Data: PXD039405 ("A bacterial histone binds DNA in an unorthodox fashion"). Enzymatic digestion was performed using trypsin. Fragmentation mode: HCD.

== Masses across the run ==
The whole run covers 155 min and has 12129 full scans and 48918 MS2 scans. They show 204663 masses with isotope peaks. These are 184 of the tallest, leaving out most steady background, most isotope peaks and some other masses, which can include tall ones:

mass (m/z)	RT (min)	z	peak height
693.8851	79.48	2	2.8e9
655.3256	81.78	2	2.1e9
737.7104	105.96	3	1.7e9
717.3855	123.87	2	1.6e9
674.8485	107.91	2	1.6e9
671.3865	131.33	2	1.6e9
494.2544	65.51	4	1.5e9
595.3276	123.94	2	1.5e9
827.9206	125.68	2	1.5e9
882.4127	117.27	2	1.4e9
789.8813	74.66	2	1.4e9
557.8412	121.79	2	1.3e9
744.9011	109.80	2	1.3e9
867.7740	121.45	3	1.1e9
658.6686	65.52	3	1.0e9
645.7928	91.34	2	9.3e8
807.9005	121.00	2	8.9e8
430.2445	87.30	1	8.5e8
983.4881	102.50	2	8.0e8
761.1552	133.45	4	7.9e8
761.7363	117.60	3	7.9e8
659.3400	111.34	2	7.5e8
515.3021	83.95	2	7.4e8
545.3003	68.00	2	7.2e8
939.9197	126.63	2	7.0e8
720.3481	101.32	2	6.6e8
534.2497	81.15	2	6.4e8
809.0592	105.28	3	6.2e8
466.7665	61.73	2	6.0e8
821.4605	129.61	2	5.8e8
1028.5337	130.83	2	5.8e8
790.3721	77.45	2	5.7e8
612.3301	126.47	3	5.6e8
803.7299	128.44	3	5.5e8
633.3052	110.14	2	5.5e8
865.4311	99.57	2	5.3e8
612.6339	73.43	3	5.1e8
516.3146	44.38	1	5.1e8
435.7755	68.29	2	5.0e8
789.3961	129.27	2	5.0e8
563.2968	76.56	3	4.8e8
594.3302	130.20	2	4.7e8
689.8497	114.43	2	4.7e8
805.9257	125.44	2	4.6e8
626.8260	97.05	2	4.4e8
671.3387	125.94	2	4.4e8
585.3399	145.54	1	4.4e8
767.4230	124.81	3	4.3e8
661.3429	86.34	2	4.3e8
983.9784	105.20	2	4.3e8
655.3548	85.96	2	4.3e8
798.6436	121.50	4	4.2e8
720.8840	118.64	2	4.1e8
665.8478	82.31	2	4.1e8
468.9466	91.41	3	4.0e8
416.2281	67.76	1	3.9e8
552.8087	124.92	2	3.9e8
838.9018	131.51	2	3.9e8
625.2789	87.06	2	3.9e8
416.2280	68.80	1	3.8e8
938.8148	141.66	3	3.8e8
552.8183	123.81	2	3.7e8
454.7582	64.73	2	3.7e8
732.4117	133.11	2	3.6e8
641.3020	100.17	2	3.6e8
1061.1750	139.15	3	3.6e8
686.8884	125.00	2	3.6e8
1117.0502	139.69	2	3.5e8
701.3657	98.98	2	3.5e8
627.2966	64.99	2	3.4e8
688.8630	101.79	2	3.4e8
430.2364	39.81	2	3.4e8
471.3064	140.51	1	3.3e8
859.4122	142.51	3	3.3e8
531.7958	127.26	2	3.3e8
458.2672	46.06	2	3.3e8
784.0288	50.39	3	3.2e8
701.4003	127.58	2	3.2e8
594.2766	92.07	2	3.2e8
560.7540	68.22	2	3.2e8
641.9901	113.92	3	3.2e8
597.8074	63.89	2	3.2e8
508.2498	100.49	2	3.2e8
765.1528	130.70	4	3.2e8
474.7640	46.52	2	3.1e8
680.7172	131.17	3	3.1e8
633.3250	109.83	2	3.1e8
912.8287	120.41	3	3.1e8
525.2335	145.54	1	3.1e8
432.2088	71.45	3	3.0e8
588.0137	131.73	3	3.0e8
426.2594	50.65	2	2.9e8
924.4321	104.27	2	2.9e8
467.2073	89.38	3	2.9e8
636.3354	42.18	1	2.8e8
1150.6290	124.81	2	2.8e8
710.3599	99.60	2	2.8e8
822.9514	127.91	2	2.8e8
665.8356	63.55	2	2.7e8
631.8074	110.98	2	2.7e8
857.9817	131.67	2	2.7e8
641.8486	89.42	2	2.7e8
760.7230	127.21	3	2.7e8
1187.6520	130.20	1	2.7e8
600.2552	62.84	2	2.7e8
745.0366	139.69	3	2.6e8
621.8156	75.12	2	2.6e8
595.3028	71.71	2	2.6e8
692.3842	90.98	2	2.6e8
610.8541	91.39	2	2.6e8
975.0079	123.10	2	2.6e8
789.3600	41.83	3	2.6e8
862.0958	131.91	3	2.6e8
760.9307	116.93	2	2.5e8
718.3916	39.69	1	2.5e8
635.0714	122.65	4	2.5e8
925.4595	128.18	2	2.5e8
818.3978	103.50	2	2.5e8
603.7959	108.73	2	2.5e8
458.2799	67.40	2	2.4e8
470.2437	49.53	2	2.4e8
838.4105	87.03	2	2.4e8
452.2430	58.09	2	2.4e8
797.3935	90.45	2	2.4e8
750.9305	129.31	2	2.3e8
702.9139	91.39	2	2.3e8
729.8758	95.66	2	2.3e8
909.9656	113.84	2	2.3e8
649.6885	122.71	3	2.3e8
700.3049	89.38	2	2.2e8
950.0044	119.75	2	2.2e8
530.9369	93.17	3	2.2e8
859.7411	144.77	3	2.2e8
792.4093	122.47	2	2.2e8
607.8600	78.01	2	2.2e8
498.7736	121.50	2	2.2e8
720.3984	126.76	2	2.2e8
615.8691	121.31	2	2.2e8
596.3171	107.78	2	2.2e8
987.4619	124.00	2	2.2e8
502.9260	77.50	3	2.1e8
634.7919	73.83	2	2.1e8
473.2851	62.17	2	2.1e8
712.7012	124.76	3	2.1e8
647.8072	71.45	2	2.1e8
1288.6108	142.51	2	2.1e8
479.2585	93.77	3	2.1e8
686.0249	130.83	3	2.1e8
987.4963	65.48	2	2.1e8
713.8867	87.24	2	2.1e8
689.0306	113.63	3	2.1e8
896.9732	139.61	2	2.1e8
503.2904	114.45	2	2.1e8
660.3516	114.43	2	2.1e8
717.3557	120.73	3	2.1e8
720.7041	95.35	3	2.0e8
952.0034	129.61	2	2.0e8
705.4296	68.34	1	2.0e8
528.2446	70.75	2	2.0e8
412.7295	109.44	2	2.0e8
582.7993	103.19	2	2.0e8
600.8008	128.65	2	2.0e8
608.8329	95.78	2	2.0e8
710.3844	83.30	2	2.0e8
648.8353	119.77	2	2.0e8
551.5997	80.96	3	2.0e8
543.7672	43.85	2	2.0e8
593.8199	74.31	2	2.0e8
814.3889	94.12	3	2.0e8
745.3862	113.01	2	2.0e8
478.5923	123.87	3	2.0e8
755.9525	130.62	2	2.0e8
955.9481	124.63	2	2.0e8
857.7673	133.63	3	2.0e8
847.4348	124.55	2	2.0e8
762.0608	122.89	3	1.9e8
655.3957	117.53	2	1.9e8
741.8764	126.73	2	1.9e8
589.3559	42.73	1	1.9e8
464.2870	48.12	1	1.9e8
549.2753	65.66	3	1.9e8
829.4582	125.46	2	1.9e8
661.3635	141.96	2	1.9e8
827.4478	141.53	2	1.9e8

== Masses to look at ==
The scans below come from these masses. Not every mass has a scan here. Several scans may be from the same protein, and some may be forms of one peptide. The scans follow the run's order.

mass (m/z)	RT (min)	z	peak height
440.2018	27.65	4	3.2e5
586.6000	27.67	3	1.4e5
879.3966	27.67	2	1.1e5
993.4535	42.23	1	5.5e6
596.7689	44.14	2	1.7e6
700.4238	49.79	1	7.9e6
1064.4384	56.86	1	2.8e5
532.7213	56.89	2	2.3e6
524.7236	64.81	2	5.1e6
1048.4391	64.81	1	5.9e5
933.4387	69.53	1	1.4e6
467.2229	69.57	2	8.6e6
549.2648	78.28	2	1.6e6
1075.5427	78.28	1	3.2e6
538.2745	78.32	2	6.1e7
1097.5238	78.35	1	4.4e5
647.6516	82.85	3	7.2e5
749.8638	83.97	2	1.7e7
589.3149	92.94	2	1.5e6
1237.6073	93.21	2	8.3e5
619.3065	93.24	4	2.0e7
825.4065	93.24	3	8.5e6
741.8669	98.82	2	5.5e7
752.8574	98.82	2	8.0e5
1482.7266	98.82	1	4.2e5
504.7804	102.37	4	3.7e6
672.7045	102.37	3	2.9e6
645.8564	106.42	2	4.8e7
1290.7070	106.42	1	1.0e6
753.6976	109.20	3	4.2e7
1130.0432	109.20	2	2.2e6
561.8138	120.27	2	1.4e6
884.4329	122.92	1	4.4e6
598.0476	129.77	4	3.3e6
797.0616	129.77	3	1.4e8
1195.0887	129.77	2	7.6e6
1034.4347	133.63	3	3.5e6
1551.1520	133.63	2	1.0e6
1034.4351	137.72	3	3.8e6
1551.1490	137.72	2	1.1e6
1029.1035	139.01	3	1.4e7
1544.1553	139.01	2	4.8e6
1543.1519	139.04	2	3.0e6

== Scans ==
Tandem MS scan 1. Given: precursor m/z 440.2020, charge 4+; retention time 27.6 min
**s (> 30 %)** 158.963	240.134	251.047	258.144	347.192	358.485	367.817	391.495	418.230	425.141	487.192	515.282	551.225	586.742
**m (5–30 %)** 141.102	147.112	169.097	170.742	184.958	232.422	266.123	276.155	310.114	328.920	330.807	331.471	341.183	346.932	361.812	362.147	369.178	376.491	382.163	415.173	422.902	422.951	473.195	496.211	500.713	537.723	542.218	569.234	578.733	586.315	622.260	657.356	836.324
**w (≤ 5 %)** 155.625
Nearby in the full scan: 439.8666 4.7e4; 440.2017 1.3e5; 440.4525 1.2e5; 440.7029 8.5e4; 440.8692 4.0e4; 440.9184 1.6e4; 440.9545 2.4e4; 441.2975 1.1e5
Peak annotations:
- y1 +K, 147.112
- y2 +E, 276.155
- y3 +A, 347.192
- y4 +A, 418.230
- y5 +P, 515.282
- y5++, 258.144
- y6 +A, 586.315
- y7 +A, 657.356
- b3 +GDH, 310.114
- b4 +D, 425.141
- b7 +HHH, 836.324
- b8++ +H, 487.192
- b9++ +Q, 551.225
- b9+++, 367.817
- b10++ +A, 586.742
- b10+++, 391.495
- b11++ +A, 622.260
- b11+++, 415.173
- b9-H2O++, 542.218
- AP-CO internal, 141.102
- AP internal, 169.097
- AAP internal, 240.134
- HQ internal, 266.123
- PAAE internal, 369.178
Assignment: GDHDHHHHQAAPAAEK 99%
From: Probable signale peptide (Bd2606, Q6MK10)

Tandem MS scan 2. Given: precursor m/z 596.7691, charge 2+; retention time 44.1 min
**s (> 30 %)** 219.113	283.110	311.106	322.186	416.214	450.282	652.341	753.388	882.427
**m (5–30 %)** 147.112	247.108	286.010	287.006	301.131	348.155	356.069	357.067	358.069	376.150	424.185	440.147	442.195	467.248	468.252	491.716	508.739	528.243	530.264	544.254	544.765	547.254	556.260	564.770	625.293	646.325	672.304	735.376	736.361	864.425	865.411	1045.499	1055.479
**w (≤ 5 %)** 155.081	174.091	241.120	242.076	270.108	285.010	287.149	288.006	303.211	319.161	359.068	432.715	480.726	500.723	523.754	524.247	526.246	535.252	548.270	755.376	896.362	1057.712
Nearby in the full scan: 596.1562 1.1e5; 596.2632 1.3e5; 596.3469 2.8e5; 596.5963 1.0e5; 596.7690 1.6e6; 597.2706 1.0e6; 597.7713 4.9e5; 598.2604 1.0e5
Peak annotations:
- y1 +K, 147.112
- y2 +R, 303.211
- y3 +F, 450.282
- y5 +SD, 652.341
- y6 +T, 753.388
- y7 +E, 882.427
- y8 +Y, 1045.499
- b2 +M(ox)Y, 311.106
- b3 +E, 440.147
- y6-H2O, 735.376
- y6-NH3, 736.361
- y7-H2O, 864.425
- y7-NH3, 865.411
- y7-H2O++, 432.715
- b2-CH4SO, 247.108
- b3-CH4SO, 376.150
- a2, 283.110
- precursor-CH4SO++, 564.770
Assignment: M(ox)YETSDFRK 99%
From: Elongation factor P (efp, Q6MKB4)

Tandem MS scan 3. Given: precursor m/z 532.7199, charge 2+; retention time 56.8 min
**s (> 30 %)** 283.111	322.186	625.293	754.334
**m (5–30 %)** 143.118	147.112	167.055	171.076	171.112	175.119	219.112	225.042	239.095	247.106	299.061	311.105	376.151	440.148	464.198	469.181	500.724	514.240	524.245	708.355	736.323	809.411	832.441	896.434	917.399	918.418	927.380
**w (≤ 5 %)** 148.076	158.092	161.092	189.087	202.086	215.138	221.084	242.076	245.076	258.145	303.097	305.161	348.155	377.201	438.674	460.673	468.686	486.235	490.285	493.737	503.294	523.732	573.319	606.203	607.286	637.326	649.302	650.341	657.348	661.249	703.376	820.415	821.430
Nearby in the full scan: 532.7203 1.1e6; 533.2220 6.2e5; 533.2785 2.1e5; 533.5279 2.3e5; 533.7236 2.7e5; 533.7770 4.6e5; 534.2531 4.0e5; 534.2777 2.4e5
Relative to scan 2, the neutral mass is about 128.10 Da lighter. Recurring here: scan 2's b2 and b3. Shifted by that mass: scan 2's y2 to 175.119 (y1 here), y3 to 322.186 (y2 here), y5 to 524.245 (y4 here), y6 to 625.293 (y5 here), y7 to 754.334 (y6 here).
Peak annotations:
- y1 +R, 175.119
- y2 +F, 322.186
- y4 +SD, 524.245
- y5 +T, 625.293
- y6 +E, 754.334
- y7 +Y, 917.399
- b2 +M(ox)Y, 311.105
- b3 +E, 440.148
- y1-NH3, 158.092
- y2-NH3, 305.161
- y5-H2O, 607.286
- y6-H2O, 736.323
- b2-CH4SO, 247.106
- b3-CH4SO, 376.151
- a2, 283.111
- precursor-CH4SO++, 500.724
- TS-CO internal, 161.092
- TS-H2O internal, 171.076
- TS internal, 189.087
Assignment: M(ox)YETSDFR 99%
From: Elongation factor P (efp, Q6MKB4)

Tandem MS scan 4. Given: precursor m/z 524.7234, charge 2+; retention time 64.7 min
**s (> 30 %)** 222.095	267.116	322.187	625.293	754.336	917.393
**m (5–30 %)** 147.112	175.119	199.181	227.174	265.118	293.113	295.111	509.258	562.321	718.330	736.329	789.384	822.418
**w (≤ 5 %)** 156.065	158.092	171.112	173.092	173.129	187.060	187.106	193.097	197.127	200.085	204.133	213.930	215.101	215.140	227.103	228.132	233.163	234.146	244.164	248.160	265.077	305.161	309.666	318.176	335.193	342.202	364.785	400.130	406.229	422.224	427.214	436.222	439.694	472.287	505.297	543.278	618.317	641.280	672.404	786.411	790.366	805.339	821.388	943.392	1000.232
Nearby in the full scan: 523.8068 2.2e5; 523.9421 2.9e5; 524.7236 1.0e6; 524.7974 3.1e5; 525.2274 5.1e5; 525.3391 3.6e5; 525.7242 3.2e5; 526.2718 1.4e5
Compared with scan 3, this peptide measures about 15.99 Da lighter. The peaks in common include scan 3's y1, y2, y5, y6 and y7. Moved by the same mass: that scan's b2 to 295.111.
Peak annotations:
- y1 +R, 175.119
- y2 +F, 322.187
- y5 +TSD, 625.293
- y6 +E, 754.336
- y7 +Y, 917.393
- b2 +MY, 295.111
- y1-NH3, 158.092
- y2-NH3, 305.161
- y6-H2O, 736.329
- a2, 267.116
- YE-CO internal, 265.118
- YE internal, 293.113
Assignment: MYETSDFR 99%
From: Elongation factor P (efp, Q6MKB4)
Likely co-fragmented peptide: EAHGHLYMNSGPEIGVASTK/4 at m/z 525.26, with y1 147.112, y2 248.160, y3 335.193, y4 406.229, y5 505.297, y6 562.321

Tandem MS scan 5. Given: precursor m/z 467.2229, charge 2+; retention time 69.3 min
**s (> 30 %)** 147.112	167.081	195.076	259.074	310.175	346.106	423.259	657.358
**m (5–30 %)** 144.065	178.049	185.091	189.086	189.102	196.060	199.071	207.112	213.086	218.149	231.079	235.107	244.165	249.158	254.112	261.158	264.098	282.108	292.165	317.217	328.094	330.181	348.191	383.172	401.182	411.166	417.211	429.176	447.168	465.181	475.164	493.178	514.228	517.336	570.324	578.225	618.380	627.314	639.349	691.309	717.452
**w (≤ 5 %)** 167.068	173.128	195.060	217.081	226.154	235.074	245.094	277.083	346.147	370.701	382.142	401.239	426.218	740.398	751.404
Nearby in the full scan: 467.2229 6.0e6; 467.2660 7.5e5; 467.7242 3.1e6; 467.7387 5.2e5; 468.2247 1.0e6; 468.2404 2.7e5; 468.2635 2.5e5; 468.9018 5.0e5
Peak annotations:
- y1 +K, 147.112
- y2 +Y, 310.175
- y3 +L, 423.259
- y4 +F, 570.324
- y5 +S, 657.358
- b2 +EM(ox), 277.083
- y2-H2O, 292.165
- y5-H2O, 639.349
- y6-CH4SO, 740.398
- b2-CH4SO, 213.086
- b2-H2O, 259.074
- b3-H2O, 346.106
- b4-H2O, 493.178
- SF-CO internal, 207.112
- M(ox)S internal, 235.074
- SF internal, 235.107
- FL internal, 261.158
- SFL-H2O internal, 330.181
- SFL internal, 348.191
- M(ox)SF internal, 382.142
Assignment: EM(ox)SFLYK 99%
From: Elongation factor P (efp, Q6MKB4)
Likely co-fragmented peptide: DTVTSIVAK/2 at m/z 467.27, with b2 217.081, y2 218.149, y3 317.217, y5 517.336, y6 618.380, y7 717.452

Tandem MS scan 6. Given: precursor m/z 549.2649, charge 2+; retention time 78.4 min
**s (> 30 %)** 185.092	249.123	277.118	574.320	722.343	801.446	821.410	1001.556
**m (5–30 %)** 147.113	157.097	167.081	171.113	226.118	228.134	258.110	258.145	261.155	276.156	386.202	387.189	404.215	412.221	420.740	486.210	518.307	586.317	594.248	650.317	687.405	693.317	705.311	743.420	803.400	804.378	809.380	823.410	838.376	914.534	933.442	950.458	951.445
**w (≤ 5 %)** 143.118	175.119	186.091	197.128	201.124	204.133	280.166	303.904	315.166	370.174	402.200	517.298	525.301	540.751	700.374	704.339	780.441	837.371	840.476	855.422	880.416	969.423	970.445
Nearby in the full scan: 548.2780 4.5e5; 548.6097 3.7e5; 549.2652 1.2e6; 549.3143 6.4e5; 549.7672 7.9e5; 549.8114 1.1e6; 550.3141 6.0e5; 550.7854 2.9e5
Peak annotations:
- y1 +K, 147.113
- y2 +N, 261.155
- y6, 722.343
- y7 +V, 821.410
- y8 +E, 950.458
- b2 +FE, 277.118
- b7, 837.371
- y6-H2O, 704.339
- y6-NH3, 705.311
- y7-H2O, 803.400
- y7-NH3, 804.378
- y7-H2O++, 402.200
- a2, 249.123
- a7, 809.380
- precursor-NH3++, 540.751
- VP internal, 197.128
Assignment: FEVPNVENK and a sodium ion in place of a proton (+21.982 Da), position not fixed by the fragments 90%
From: Elongation factor P (efp, Q6MKB4)

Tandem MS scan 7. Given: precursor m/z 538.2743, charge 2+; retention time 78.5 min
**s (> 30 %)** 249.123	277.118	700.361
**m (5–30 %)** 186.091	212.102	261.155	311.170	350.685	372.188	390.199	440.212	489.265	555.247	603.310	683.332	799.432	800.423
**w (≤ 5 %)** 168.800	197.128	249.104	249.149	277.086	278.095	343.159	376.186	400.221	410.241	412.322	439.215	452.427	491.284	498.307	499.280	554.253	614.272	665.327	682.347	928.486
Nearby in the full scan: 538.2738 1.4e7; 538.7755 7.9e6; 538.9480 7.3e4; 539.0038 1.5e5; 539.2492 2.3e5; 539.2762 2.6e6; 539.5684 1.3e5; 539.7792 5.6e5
Compared with scan 6, the neutral mass is about 21.98 Da lighter. Shared peaks include that scan's b2 and y2. Moved by the same mass: scan 6's y6 to 700.361, y7 to 799.432, y8 to 928.486.
Peak annotations:
- y2 +NK, 261.155
- y3 +E, 390.199
- y4 +V, 489.265
- y5 +N, 603.310
- y6 +P, 700.361
- y6++, 350.685
- y7 +V, 799.432
- y7++, 400.221
- y8 +E, 928.486
- b2 +FE, 277.118
- b3 +V, 376.186
- y3-H2O, 372.188
- y6-H2O, 682.347
- y6-NH3, 683.332
- a2, 249.123
- VP internal, 197.128
- PN internal, 212.102
- VPN internal, 311.170
- NVE internal, 343.159
- VPNV internal, 410.241
- EVPN internal, 440.212
- PNVEN internal, 554.253
Assignment: FEVPNVENK 99%
From: Elongation factor P (efp, Q6MKB4)

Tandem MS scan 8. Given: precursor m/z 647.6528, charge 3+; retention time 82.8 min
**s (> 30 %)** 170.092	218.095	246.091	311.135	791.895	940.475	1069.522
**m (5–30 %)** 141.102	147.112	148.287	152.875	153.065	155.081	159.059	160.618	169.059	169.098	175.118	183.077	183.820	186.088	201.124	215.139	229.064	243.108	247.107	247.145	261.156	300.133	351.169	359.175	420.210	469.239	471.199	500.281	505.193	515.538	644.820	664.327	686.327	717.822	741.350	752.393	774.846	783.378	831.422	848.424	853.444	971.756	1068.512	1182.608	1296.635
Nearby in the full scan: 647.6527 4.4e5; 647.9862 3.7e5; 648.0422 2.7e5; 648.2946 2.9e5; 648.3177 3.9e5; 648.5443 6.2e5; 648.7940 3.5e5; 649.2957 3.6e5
Peak annotations:
- y1 +K, 147.112
- y4 +SGE, 420.210
- y6 +FK(cam), 752.393
- y7 +T, 853.444
- y8 +S, 940.475
- y9 +E, 1069.522
- y10 +L, 1182.608
- y11 +N, 1296.635
- y14++ +TGQ, 791.895
- y15++ +L, 848.424
- b2 +NM, 246.091
- b3 +L, 359.175
- y14-NH3++, 783.378
- b2-NH3, 229.064
- a2, 218.095
- GQ internal, 186.088
- LT internal, 215.139
- QN internal, 243.108
- GQN internal, 300.133
Assignment: NMLTGQNLESTFK(cam)SGEK 75%
From: Elongation factor P (efp, Q6MKB4), if the peptide is right

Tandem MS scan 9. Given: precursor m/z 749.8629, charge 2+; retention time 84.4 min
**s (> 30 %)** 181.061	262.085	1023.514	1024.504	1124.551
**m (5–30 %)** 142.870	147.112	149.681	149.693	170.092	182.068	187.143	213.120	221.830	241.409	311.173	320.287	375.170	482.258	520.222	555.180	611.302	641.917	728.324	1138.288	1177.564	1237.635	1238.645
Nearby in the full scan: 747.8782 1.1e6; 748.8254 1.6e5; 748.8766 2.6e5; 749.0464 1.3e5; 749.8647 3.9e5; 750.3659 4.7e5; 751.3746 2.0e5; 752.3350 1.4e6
Peak annotations:
- y1 +K, 147.112
- y4 +STF, 482.258
- y5 +E, 611.302
- y9, 1023.514
- y10 +T, 1124.551
- y11 +L, 1237.635
- b2 +NM(ox), 262.085
- b3 +L, 375.170
- b3-CH4SO, 311.173
- y11 iso1, 1238.645
Assignment: NM(ox)LTGQNLESTFK 99%
From: Elongation factor P (efp, Q6MKB4)

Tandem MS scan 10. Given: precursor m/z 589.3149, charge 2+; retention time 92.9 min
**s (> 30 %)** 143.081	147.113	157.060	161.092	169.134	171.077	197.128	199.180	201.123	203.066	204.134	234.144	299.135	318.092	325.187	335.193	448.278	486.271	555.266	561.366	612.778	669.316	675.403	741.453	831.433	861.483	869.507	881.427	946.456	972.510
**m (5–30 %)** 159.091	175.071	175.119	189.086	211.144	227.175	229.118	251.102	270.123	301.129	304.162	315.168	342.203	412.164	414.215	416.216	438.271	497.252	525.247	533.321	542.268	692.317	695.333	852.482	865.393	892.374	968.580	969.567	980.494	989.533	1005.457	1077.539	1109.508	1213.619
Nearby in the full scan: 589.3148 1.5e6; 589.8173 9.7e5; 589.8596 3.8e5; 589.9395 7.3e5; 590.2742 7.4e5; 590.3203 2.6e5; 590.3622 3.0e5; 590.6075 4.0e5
Peak annotations:
- y1 +K, 147.113
- y2 +S, 234.144
- y3 +T, 335.193
- y4 +L, 448.278
- y5 +L, 561.366
- y6 +N, 675.403
- y7 +W, 861.483
- y8 +Q, 989.533
- b2 +ST, 189.086
- y8-NH3, 972.510
- y8-H2O++, 486.271
- b2-H2O, 171.077
- b3-H2O, 299.135
- a2, 161.092
- WNL internal, 414.215
- imm W, 159.091
Assignment: STQWNLLTSK 99%
From: Probable signale peptide (Bd2606, Q6MK10)

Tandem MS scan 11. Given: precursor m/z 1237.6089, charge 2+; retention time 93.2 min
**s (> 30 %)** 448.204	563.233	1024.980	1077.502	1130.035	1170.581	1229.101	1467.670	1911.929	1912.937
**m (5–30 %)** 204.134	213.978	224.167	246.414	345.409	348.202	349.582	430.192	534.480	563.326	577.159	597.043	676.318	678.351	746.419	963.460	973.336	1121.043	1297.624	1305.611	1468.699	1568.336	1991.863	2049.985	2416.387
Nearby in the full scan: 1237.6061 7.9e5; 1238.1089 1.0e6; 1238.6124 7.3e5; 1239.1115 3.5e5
Peak annotations:
- y2 +GK, 204.134
- y4 +ED, 448.204
- y5 +D, 563.233
- y6 +L, 676.318
- y9 +SSL, 963.460
- y10 +N, 1077.502
- y13 +YNL, 1467.670
- y18++, 1024.980
- y20++ +PL, 1130.035
- b5, 563.326
- b6 +D, 678.351
- b10, 1170.581
- y4-H2O, 430.192
- y20-H2O++, 1121.043
- precursor-NH3++, 1229.101
- PLH internal, 348.202
Assignment: SKPLHDESIYNLNSSLLDEDGK 99%
From: Probable signale peptide (Bd2606, Q6MK10)

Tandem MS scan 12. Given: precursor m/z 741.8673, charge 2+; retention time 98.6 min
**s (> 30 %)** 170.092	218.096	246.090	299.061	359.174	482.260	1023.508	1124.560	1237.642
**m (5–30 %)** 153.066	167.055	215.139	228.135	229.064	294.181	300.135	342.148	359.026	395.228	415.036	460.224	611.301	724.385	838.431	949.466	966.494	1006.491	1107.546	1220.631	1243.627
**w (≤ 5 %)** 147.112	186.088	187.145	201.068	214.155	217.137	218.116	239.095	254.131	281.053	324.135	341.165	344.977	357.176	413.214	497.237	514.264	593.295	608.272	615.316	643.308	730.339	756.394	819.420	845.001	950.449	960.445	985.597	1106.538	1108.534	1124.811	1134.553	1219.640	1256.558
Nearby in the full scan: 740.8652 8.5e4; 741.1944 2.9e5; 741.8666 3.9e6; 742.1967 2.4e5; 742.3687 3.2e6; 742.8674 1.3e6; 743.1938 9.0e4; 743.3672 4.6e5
Relative to scan 9, this peptide measures about 15.99 Da lighter. Recurring here: scan 9's y1, y4, y5, y9, y10 and y11. Moved by the same mass: scan 9's b2 to 246.090, b3 to 359.174.
Peak annotations:
- y1 +K, 147.112
- y2 +F, 294.181
- y3 +T, 395.228
- y4 +S, 482.260
- y5 +E, 611.301
- y6 +L, 724.385
- y7 +N, 838.431
- y8 +Q, 966.494
- y9 +G, 1023.508
- y10 +T, 1124.560
- y11 +L, 1237.642
- b2 +NM, 246.090
- b3 +L, 359.174
- b4 +T, 460.224
- y5-H2O, 593.295
- y8-NH3, 949.466
- y9-NH3, 1006.491
- y10-H2O, 1106.538
- y11-H2O, 1219.640
- b2-NH3, 229.064
- b3-H2O, 341.165
- b3-NH3, 342.148
- a2, 218.096
- GQ internal, 186.088
- LT-CO internal, 187.145
- LT internal, 215.139
- NL internal, 228.135
- NLE internal, 357.176
- GQNL internal, 413.214
Assignment: NMLTGQNLESTFK 99%
From: Elongation factor P (efp, Q6MKB4)

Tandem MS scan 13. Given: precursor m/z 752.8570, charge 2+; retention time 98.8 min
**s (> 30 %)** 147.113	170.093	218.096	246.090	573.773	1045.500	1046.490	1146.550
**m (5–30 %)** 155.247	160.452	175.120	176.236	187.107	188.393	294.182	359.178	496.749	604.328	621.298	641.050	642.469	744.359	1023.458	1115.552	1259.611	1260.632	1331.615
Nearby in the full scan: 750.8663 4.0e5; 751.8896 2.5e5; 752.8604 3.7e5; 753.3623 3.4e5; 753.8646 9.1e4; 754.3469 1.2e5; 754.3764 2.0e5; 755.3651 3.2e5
Compared with scan 12, this peptide measures about 21.98 Da heavier. Recurring here: scan 12's b2, b3, y1 and y2. Moved by the same mass: scan 12's y9 to 1045.500, y10 to 1146.550, y11 to 1259.611.
Peak annotations:
- y1 +K, 147.113
- y2 +F, 294.182
- y9, 1045.500
- y10 +T, 1146.550
- y10++, 573.773
- y11 +L, 1259.611
- b2 +NM, 246.090
- b3 +L, 359.178
- b9, 1023.458
- a2, 218.096
Assignment: NMLTGQNLESTFK plus a sodium ion in place of a proton (+21.982 Da), site not determined 90%
From: Elongation factor P (efp, Q6MKB4)

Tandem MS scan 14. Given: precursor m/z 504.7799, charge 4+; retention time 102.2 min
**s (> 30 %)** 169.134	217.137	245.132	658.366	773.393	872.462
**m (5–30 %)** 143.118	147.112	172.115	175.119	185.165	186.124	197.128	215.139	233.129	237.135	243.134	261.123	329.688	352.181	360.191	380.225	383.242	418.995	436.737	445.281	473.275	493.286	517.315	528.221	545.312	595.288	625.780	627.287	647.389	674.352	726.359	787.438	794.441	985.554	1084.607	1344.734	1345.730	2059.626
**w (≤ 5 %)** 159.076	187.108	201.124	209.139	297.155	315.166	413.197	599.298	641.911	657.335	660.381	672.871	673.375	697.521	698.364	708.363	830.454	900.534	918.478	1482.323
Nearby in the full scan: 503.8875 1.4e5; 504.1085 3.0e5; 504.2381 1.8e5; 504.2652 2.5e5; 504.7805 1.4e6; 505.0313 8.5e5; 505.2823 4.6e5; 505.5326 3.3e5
Peak annotations:
- y1 +K, 147.112
- y3 +HV, 383.242
- y5 +FQ, 658.366
- y5++, 329.688
- y6 +D, 773.393
- y7 +V, 872.462
- y7++, 436.737
- y8 +I, 985.554
- y8++, 493.286
- y9 +V, 1084.607
- y11 +PY, 1344.734
- y11++, 672.871
- b2 +IM, 245.132
- a2, 217.137
- GK internal, 186.124
- HV-CO internal, 209.139
- LE-CO internal, 215.139
- PY-CO internal, 233.129
- HV internal, 237.135
- LE internal, 243.134
- PY internal, 261.123
- EGK-H2O internal, 297.155
- EGK internal, 315.166
- PYV internal, 360.191
- FQH internal, 413.197
- PYVI internal, 473.275
- DFQH internal, 528.221
- y11++ iso1, 673.375
- y11 iso1, 1345.730
Assignment: IMLEGKPYVIVDFQHVK 99%
From: Elongation factor P (efp, Q6MKB4)

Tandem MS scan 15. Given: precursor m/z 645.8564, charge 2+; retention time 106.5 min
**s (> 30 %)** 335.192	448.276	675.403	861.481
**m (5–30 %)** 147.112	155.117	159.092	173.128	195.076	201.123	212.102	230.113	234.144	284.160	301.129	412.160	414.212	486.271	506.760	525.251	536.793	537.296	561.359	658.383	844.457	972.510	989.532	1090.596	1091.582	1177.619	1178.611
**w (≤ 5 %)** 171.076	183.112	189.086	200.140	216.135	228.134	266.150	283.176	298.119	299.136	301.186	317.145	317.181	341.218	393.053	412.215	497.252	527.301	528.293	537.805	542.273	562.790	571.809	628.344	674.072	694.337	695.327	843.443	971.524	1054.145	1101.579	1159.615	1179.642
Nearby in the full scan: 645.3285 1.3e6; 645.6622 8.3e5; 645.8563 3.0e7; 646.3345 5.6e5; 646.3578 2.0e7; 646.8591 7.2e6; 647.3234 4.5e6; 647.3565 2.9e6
Compared with scan 10, the neutral mass is about 113.08 Da heavier. The peaks in common include scan 10's y1, y2, y3, y4, y5, y6, y7 and y8.
Peak annotations:
- y1 +K, 147.112
- y2 +S, 234.144
- y3 +T, 335.192
- y4 +L, 448.276
- y5 +L, 561.359
- y6 +N, 675.403
- y7 +W, 861.481
- y8 +Q, 989.532
- y9 +T, 1090.596
- y10 +S, 1177.619
- b2 +LS, 201.123
- y2-H2O, 216.135
- y3-H2O, 317.181
- y6-NH3, 658.383
- y7-NH3, 844.457
- y8-H2O, 971.524
- y8-NH3, 972.510
- y8-H2O++, 486.271
- y9-H2O++, 536.793
- y10-H2O, 1159.615
- b2-H2O, 183.112
- b3-H2O, 284.160
- b4-H2O, 412.215
- a2, 173.128
- ST-H2O internal, 171.076
- ST internal, 189.086
- NL-CO internal, 200.140
- TQ-H2O internal, 212.102
- NL internal, 228.134
- TQ internal, 230.113
- STQ-H2O internal, 299.136
- WN internal, 301.129
- STQ internal, 317.145
- NLL internal, 341.218
- WNL internal, 414.212
- QWNL internal, 542.273
- imm W, 159.092
Assignment: LSTQWNLLTSK 99%
From: Probable signale peptide (Bd2606, Q6MK10)

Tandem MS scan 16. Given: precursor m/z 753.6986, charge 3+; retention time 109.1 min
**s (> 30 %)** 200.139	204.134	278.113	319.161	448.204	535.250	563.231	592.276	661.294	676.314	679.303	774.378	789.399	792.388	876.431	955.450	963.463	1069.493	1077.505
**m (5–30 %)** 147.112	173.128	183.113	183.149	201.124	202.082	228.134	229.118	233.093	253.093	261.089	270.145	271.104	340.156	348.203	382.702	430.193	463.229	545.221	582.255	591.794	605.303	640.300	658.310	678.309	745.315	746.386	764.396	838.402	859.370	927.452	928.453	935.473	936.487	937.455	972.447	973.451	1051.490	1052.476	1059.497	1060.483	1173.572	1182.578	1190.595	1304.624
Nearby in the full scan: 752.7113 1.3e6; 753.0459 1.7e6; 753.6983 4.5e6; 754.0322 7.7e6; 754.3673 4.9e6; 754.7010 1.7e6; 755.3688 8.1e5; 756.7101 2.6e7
Relative to scan 11, the neutral mass is about 215.13 Da lighter. Recurring here: that scan's y2, y4, y5, y6, y9 and y10. Shifted by that mass: that scan's b5 to 348.203 (b3 here), b6 to 463.229 (b4 here), b10 to 955.450 (b8 here).
Peak annotations:
- y1 +K, 147.112
- y2 +G, 204.134
- y3 +D, 319.161
- y4 +E, 448.204
- y5 +D, 563.231
- y6 +L, 676.314
- y7 +L, 789.399
- y8 +S, 876.431
- y9 +S, 963.463
- y10 +N, 1077.505
- y11 +L, 1190.595
- y12 +N, 1304.624
- b3 +PLH, 348.203
- b4 +D, 463.229
- b5 +E, 592.276
- b6 +S, 679.303
- b6++, 340.156
- b7 +I, 792.388
- b8 +Y, 955.450
- b9 +N, 1069.493
- b9++, 535.250
- b10 +L, 1182.578
- b10++, 591.794
- y4-H2O, 430.193
- y5-H2O, 545.221
- y6-H2O, 658.310
- y10-H2O, 1059.497
- y10-NH3, 1060.483
- y11-NH3, 1173.572
- b6-H2O, 661.294
- b7-H2O, 774.378
- b9-H2O, 1051.490
- b9-NH3, 1052.476
- b11-NH3++, 640.300
- a2, 183.149
- a7, 764.396
- a8, 927.452
- SI-CO internal, 173.128
- SI-H2O internal, 183.113
- NL-CO internal, 200.139
- SI internal, 201.124
- NS internal, 202.082
- NL internal, 228.134
- LD internal, 229.118
- HD internal, 253.093
- YN internal, 278.113
- a8 iso1, 928.453
Assignment: PLHDESIYNLNSSLLDEDGK 99%
From: Probable signale peptide (Bd2606, Q6MK10)

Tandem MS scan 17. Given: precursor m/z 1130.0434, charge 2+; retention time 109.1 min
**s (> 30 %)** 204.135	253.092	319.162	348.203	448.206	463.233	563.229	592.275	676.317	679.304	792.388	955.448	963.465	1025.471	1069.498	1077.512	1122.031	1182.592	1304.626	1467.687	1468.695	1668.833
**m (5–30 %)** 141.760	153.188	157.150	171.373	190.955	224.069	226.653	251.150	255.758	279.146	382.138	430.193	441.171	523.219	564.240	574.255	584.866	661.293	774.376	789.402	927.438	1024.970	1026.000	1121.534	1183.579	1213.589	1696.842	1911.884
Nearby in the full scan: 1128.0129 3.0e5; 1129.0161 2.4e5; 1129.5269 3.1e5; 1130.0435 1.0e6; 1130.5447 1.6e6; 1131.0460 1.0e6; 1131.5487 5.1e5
Same neutral mass as scan 16, in a different charge state and at about the same time. Shared peaks include that scan's y3, y4, y5, y6, y7, y9, y10 and y12.
Peak annotations:
- y2 +GK, 204.135
- y3 +D, 319.162
- y4 +E, 448.206
- y5 +D, 563.229
- y6 +L, 676.317
- y7 +L, 789.402
- y9 +SS, 963.465
- y10 +N, 1077.512
- y12 +NL, 1304.626
- y13 +Y, 1467.687
- y17, 1911.884
- y18++ +H, 1024.970
- b3 +PLH, 348.203
- b4 +D, 463.233
- b5 +E, 592.275
- b6 +S, 679.304
- b7 +I, 792.388
- b8 +Y, 955.448
- b9 +N, 1069.498
- b10 +L, 1182.592
- b15, 1696.842
- y4-H2O, 430.193
- b5-H2O, 574.255
- b6-H2O, 661.293
- b7-H2O, 774.376
- precursor-NH3++, 1121.534
- LH internal, 251.150
- HD internal, 253.092
- HDE internal, 382.138
- y18++ iso1, 1025.471
- y13 iso1, 1468.695
Assignment: PLHDESIYNLNSSLLDEDGK 99%
From: Probable signale peptide (Bd2606, Q6MK10)

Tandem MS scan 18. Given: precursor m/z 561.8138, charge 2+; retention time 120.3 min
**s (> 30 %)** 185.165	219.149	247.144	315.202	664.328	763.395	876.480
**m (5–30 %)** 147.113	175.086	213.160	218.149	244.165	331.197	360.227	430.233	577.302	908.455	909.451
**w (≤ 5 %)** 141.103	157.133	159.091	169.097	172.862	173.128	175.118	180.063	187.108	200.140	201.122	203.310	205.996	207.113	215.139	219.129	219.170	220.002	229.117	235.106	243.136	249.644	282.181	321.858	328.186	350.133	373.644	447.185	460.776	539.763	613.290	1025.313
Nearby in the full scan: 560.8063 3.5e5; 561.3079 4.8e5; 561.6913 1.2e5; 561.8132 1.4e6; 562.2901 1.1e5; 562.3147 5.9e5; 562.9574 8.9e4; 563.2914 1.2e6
Peak annotations:
- y1 +K, 147.113
- y2 +A, 218.149
- y3 +P, 315.202
- y4 +D, 430.233
- y5 +F, 577.302
- y6 +S, 664.328
- y7 +V, 763.395
- y8 +L, 876.480
- b2 +FV, 247.144
- b3 +L, 360.227
- y2-H2O, 200.140
- y2-NH3, 201.122
- a2, 219.149
- PA-CO internal, 141.103
- PA internal, 169.097
- VL-CO internal, 185.165
- VS internal, 187.108
- SF-CO internal, 207.113
- VL internal, 213.160
- SF internal, 235.106
- SFD internal, 350.133
- SFDP internal, 447.185
Assignment: FVLVSFDPAK 99%
From: Probable signale peptide (Bd2606, Q6MK10)

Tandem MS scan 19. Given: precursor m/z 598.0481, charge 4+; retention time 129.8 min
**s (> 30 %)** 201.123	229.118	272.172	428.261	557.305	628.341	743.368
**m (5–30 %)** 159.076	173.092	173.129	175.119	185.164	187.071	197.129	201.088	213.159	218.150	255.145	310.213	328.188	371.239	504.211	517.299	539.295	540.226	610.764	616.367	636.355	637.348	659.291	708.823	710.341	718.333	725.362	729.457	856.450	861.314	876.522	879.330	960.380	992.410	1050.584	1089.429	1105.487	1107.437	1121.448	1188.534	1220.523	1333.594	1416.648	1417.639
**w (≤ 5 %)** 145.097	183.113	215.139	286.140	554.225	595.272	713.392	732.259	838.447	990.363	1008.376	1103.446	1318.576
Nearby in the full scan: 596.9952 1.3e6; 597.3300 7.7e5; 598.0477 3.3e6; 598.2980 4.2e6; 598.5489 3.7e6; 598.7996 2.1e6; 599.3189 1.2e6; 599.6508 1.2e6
Peak annotations:
- y1 +R, 175.119
- y2 +P, 272.172
- y3 +V, 371.239
- y4 +G, 428.261
- y5 +E, 557.305
- y6 +A, 628.341
- y7 +D, 743.368
- y8 +L, 856.450
- b2 +VE, 229.118
- b3 +G, 286.140
- b10, 1107.437
- b10++, 554.225
- b11 +I, 1220.523
- b11++, 610.764
- b12 +I, 1333.594
- y2-NH3, 255.145
- y5-H2O, 539.295
- y7-H2O, 725.362
- y8-H2O, 838.447
- b10-H2O, 1089.429
- b13-H2O, 1416.648
- b13-H2O++, 708.823
- a2, 201.123
- EG-CO internal, 159.076
- VL-CO internal, 185.164
- EG internal, 187.071
- VP internal, 197.129
- AE internal, 201.088
- VL internal, 213.159
- IT internal, 215.139
- VLD internal, 328.188
- b13-H2O iso1, 1417.639
Assignment: VEGGDYDHSFIITVLDAEGVPR 99%
From: Probable signale peptide (Bd2606, Q6MK10)
Likely co-fragmented peptide: TAAEMIQSSFLVDAIAK/3 at m/z 598.98, with b2 173.092, y2 218.150, b5 504.211, y5 517.299, y6 616.367, y8 876.522, y10 1050.584

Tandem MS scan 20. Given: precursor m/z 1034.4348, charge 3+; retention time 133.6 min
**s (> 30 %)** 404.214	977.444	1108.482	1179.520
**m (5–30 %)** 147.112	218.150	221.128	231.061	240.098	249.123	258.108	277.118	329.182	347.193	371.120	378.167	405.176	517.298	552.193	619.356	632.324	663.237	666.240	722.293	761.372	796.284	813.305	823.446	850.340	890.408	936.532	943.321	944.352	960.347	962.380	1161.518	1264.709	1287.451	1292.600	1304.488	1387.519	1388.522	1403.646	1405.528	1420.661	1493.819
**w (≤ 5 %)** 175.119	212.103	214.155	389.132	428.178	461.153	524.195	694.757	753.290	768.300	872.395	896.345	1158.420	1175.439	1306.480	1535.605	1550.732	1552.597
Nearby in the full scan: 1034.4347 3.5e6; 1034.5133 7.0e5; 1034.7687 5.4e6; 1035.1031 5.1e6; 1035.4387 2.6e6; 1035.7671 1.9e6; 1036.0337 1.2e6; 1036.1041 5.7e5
Peak annotations:
- y1 +K, 147.112
- y2 +A, 218.150
- y3 +E, 347.193
- y4 +G, 404.214
- y5 +L, 517.298
- y6 +D, 632.324
- y7 +E, 761.372
- y8 +E, 890.408
- y9 +S, 977.444
- y10 +M, 1108.482
- y11 +A, 1179.520
- y12 +I, 1292.600
- y13 +Q, 1420.661
- b2 +DD, 231.061
- b4 +TG, 389.132
- b5 +Y, 552.193
- b6 +N, 666.240
- b7 +F, 813.305
- b8 +M(ox), 960.347
- b10 +SQ, 1175.439
- b11 +E, 1304.488
- b12 +T, 1405.528
- b13 +F, 1552.597
- y3-H2O, 329.182
- y8-H2O, 872.395
- y11-H2O, 1161.518
- y13-NH3, 1403.646
- b4-H2O, 371.120
- b7-NH3, 796.284
- b8-CH4SO, 896.345
- b8-NH3, 943.321
- b10-NH3, 1158.420
- b11-NH3, 1287.451
- b12-H2O, 1387.519
- a5, 524.195
- TF-CO internal, 221.128
- QE-H2O internal, 240.098
- TF internal, 249.123
- QE internal, 258.108
- FE internal, 277.118
- ETF internal, 378.167
- FEQ internal, 405.176
- SEED internal, 461.153
- b12-H2O iso1, 1388.522
Assignment: DDTGYNFM(ox)SQETFEQIAMSEEDLGEAK 99%
From: Elongation factor P (efp, Q6MKB4)

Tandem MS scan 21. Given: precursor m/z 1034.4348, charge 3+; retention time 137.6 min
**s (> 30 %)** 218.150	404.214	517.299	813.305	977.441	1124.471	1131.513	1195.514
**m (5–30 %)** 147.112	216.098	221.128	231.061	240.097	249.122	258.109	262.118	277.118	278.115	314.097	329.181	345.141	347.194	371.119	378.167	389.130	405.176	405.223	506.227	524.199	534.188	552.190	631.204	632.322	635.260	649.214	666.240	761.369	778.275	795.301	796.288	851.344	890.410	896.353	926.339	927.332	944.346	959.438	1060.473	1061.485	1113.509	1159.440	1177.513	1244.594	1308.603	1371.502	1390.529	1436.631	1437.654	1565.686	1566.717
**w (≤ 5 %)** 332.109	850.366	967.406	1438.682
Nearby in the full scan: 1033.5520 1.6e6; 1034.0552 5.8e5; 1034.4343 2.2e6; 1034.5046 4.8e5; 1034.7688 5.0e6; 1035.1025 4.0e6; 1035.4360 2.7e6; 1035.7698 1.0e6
The same precursor as scan 20, but 4 min later. A modification may sit on another residue here, which would move the fragments between the two sites. Shared peaks include scan 20's y2, y3, y4, y5, y6, y7, y8 and y9.
Peak annotations:
- y1 +K, 147.112
- y2 +A, 218.150
- y3 +E, 347.194
- y4 +G, 404.214
- y5 +L, 517.299
- y6 +D, 632.322
- y7 +E, 761.369
- y8 +E, 890.410
- y9 +S, 977.441
- y10 +M(ox), 1124.471
- y11 +A, 1195.514
- y12 +I, 1308.603
- y14 +EQ, 1565.686
- b2 +DD, 231.061
- b3 +T, 332.109
- b4 +G, 389.130
- b5 +Y, 552.190
- b6 +N, 666.240
- b7 +F, 813.305
- b8 +M, 944.346
- b10 +SQ, 1159.440
- y3-H2O, 329.181
- y9-H2O, 959.438
- y10-CH4SO, 1060.473
- y11-CH4SO, 1131.513
- y11-H2O, 1177.513
- y12-CH4SO, 1244.594
- b3-H2O, 314.097
- b4-H2O, 371.119
- b5-H2O, 534.188
- b6-NH3, 649.214
- b7-H2O, 795.301
- b7-NH3, 796.288
- b8-H2O, 926.339
- b8-NH3, 927.332
- b12-H2O, 1371.502
- a5, 524.199
- SQ internal, 216.098
- TF-CO internal, 221.128
- QE-H2O internal, 240.097
- TF internal, 249.122
- QE internal, 258.109
- NF internal, 262.118
- FE internal, 277.118
- YN internal, 278.115
- SQE internal, 345.141
- ETF internal, 378.167
- FEQ internal, 405.176
- QETF internal, 506.227
- y10-CH4SO iso1, 1061.485
Assignment: DDTGYNFMSQETFEQIAM(ox)SEEDLGEAK 99%
From: Elongation factor P (efp, Q6MKB4)

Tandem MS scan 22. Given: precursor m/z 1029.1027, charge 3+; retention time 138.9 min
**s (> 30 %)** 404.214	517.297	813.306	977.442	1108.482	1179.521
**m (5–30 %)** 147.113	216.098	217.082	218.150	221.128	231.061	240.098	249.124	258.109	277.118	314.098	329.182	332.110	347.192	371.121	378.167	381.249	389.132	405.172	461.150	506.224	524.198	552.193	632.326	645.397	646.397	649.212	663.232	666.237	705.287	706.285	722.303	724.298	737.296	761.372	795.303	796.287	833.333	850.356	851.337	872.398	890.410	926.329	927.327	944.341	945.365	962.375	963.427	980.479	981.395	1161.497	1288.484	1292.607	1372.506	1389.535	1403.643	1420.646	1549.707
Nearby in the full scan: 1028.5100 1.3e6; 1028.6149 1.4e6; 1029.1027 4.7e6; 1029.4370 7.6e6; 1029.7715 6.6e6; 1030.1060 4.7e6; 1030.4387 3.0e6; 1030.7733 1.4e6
Compared with scan 20, the neutral mass is about 16.00 Da lighter. Shared peaks include scan 20's y5, y6, y7, y8, y9, y10, y11 and y12. Moved by the same mass: scan 20's b8 to 944.341, b11 to 1288.484, b12 to 1389.535.
Peak annotations:
- y1 +K, 147.113
- y2 +A, 218.150
- y3 +E, 347.192
- y4 +G, 404.214
- y5 +L, 517.297
- y6 +D, 632.326
- y7 +E, 761.372
- y8 +E, 890.410
- y9 +S, 977.442
- y10 +M, 1108.482
- y11 +A, 1179.521
- y12 +I, 1292.607
- y14 +EQ, 1549.707
- b2 +DD, 231.061
- b3 +T, 332.110
- b4 +G, 389.132
- b5 +Y, 552.193
- b6 +N, 666.237
- b7 +F, 813.306
- b8 +M, 944.341
- b11 +SQE, 1288.484
- b12 +T, 1389.535
- y3-H2O, 329.182
- y8-H2O, 872.398
- y13-NH3, 1403.643
- b3-H2O, 314.098
- b4-H2O, 371.121
- b6-NH3, 649.212
- b7-H2O, 795.303
- b8-H2O, 926.329
- b8-NH3, 927.327
- b12-NH3, 1372.506
- a5, 524.198
- SQ internal, 216.098
- DT internal, 217.082
- TF-CO internal, 221.128
- QE-H2O internal, 240.098
- TF internal, 249.124
- QE internal, 258.109
- FE internal, 277.118
- ETF internal, 378.167
- SEED internal, 461.150
- QETF internal, 506.224
Assignment: DDTGYNFMSQETFEQIAMSEEDLGEAK 99%
From: Elongation factor P (efp, Q6MKB4)

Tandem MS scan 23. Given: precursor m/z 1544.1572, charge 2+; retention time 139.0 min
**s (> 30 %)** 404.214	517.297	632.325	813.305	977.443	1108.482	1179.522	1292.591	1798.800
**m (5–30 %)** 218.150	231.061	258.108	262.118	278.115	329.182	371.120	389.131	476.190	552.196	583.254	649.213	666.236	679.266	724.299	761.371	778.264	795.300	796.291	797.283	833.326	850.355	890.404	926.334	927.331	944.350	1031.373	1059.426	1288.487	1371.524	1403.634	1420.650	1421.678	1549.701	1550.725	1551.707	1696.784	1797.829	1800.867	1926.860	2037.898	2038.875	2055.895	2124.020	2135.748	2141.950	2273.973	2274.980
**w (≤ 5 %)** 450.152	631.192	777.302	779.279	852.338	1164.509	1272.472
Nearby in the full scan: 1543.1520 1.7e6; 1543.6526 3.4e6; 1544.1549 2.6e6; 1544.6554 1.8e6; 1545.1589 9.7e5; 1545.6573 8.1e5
Peak annotations:
- y2 +AK, 218.150
- y4 +GE, 404.214
- y5 +L, 517.297
- y6 +D, 632.325
- y7 +E, 761.371
- y8 +E, 890.404
- y9 +S, 977.443
- y10 +M, 1108.482
- y11 +A, 1179.522
- y12 +I, 1292.591
- y13 +Q, 1420.650
- y14 +E, 1549.701
- y15 +F, 1696.784
- y16 +T, 1797.829
- y17 +E, 1926.860
- y19 +SQ, 2141.950
- b2 +DD, 231.061
- b4 +TG, 389.131
- b5 +Y, 552.196
- b6 +N, 666.236
- b7 +F, 813.305
- b8 +M, 944.350
- b9 +S, 1031.373
- b11 +QE, 1288.487
- y3-H2O, 329.182
- y13-NH3, 1403.634
- y18-NH3, 2037.898
- b4-H2O, 371.120
- b6-NH3, 649.213
- b7-H2O, 795.300
- b8-H2O, 926.334
- b8-NH3, 927.331
- b12-H2O, 1371.524
- QE internal, 258.108
- NF internal, 262.118
- YN internal, 278.115
Assignment: DDTGYNFMSQETFEQIAMSEEDLGEAK with an M+2 precursor 99%
From: Elongation factor P (efp, Q6MKB4)

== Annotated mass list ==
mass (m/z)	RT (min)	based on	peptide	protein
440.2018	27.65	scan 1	GDHDHHHHQAAPAAEK	Probable signale peptide (Q6MK10)
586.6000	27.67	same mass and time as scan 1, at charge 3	GDHDHHHHQAAPAAEK	Probable signale peptide (Q6MK10)
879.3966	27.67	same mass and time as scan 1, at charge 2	GDHDHHHHQAAPAAEK	Probable signale peptide (Q6MK10)
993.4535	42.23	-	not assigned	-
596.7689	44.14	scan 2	M(ox)YETSDFRK	efp
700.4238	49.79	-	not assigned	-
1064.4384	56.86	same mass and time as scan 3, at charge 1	M(ox)YETSDFR	efp
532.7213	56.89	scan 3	M(ox)YETSDFR	efp
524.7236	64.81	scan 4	MYETSDFR	efp
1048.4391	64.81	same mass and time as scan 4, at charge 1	MYETSDFR	efp
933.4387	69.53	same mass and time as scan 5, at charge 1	EM(ox)SFLYK	efp
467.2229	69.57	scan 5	EM(ox)SFLYK	efp
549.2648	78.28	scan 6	FEVPNVENK + a sodium ion in place of a proton (+21.982 Da) (site open)	efp
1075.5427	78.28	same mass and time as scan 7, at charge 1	FEVPNVENK	efp
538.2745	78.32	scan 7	FEVPNVENK	efp
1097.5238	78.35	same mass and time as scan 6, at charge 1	FEVPNVENK + a sodium ion in place of a proton (+21.982 Da) (site open)	efp
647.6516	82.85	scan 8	NMLTGQNLESTFK(cam)SGEK (uncertain)	efp, if the peptide is right
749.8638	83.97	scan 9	NM(ox)LTGQNLESTFK	efp
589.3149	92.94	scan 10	STQWNLLTSK	Probable signale peptide (Q6MK10)
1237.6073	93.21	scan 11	SKPLHDESIYNLNSSLLDEDGK	Probable signale peptide (Q6MK10)
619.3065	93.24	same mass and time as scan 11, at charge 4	SKPLHDESIYNLNSSLLDEDGK	Probable signale peptide (Q6MK10)
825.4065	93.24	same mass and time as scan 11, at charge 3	SKPLHDESIYNLNSSLLDEDGK	Probable signale peptide (Q6MK10)
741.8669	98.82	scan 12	NMLTGQNLESTFK	efp
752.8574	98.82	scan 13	NMLTGQNLESTFK plus a sodium ion in place of a proton (+21.982 Da), site not determined	efp
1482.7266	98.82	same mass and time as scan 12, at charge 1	NMLTGQNLESTFK	efp
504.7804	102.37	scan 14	IMLEGKPYVIVDFQHVK	efp
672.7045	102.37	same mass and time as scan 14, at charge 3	IMLEGKPYVIVDFQHVK	efp
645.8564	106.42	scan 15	LSTQWNLLTSK	Probable signale peptide (Q6MK10)
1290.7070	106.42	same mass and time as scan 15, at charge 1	LSTQWNLLTSK	Probable signale peptide (Q6MK10)
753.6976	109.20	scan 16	PLHDESIYNLNSSLLDEDGK	Probable signale peptide (Q6MK10)
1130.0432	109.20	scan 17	PLHDESIYNLNSSLLDEDGK	Probable signale peptide (Q6MK10)
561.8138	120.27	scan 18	FVLVSFDPAK	Probable signale peptide (Q6MK10)
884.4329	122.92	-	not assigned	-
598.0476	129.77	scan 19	VEGGDYDHSFIITVLDAEGVPR	Probable signale peptide (Q6MK10)
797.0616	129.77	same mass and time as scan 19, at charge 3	VEGGDYDHSFIITVLDAEGVPR	Probable signale peptide (Q6MK10)
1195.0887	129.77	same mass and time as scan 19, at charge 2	VEGGDYDHSFIITVLDAEGVPR	Probable signale peptide (Q6MK10)
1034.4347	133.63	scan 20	DDTGYNFM(ox)SQETFEQIAMSEEDLGEAK	efp
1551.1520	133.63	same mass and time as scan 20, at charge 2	DDTGYNFM(ox)SQETFEQIAMSEEDLGEAK	efp
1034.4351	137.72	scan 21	DDTGYNFMSQETFEQIAM(ox)SEEDLGEAK	efp
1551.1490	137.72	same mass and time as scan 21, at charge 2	DDTGYNFMSQETFEQIAM(ox)SEEDLGEAK	efp
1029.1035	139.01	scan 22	DDTGYNFMSQETFEQIAMSEEDLGEAK	efp
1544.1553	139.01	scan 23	DDTGYNFMSQETFEQIAMSEEDLGEAK with an M+2 precursor	efp
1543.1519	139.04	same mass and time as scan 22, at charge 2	DDTGYNFMSQETFEQIAMSEEDLGEAK	efp

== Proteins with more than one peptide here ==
- Scans 1, 10, 11, 15, 16, 17, 18 and 19: 7 peptides of Probable signale peptide (Bd2606, Q6MK10). These scans cover residues 22-59, 108-117, 132-142 and 161-182 of its 200 residues.
- Scans 2, 3, 4, 5, 6, 7, 9, 12, 13, 14, 20, 21, 22 and 23: 7 peptides of Elongation factor P (efp, Q6MKB4). These scans cover residues 1-9, 13-29, 43-55 and 60-102 of its 188 residues. Scan 8 may belong here too.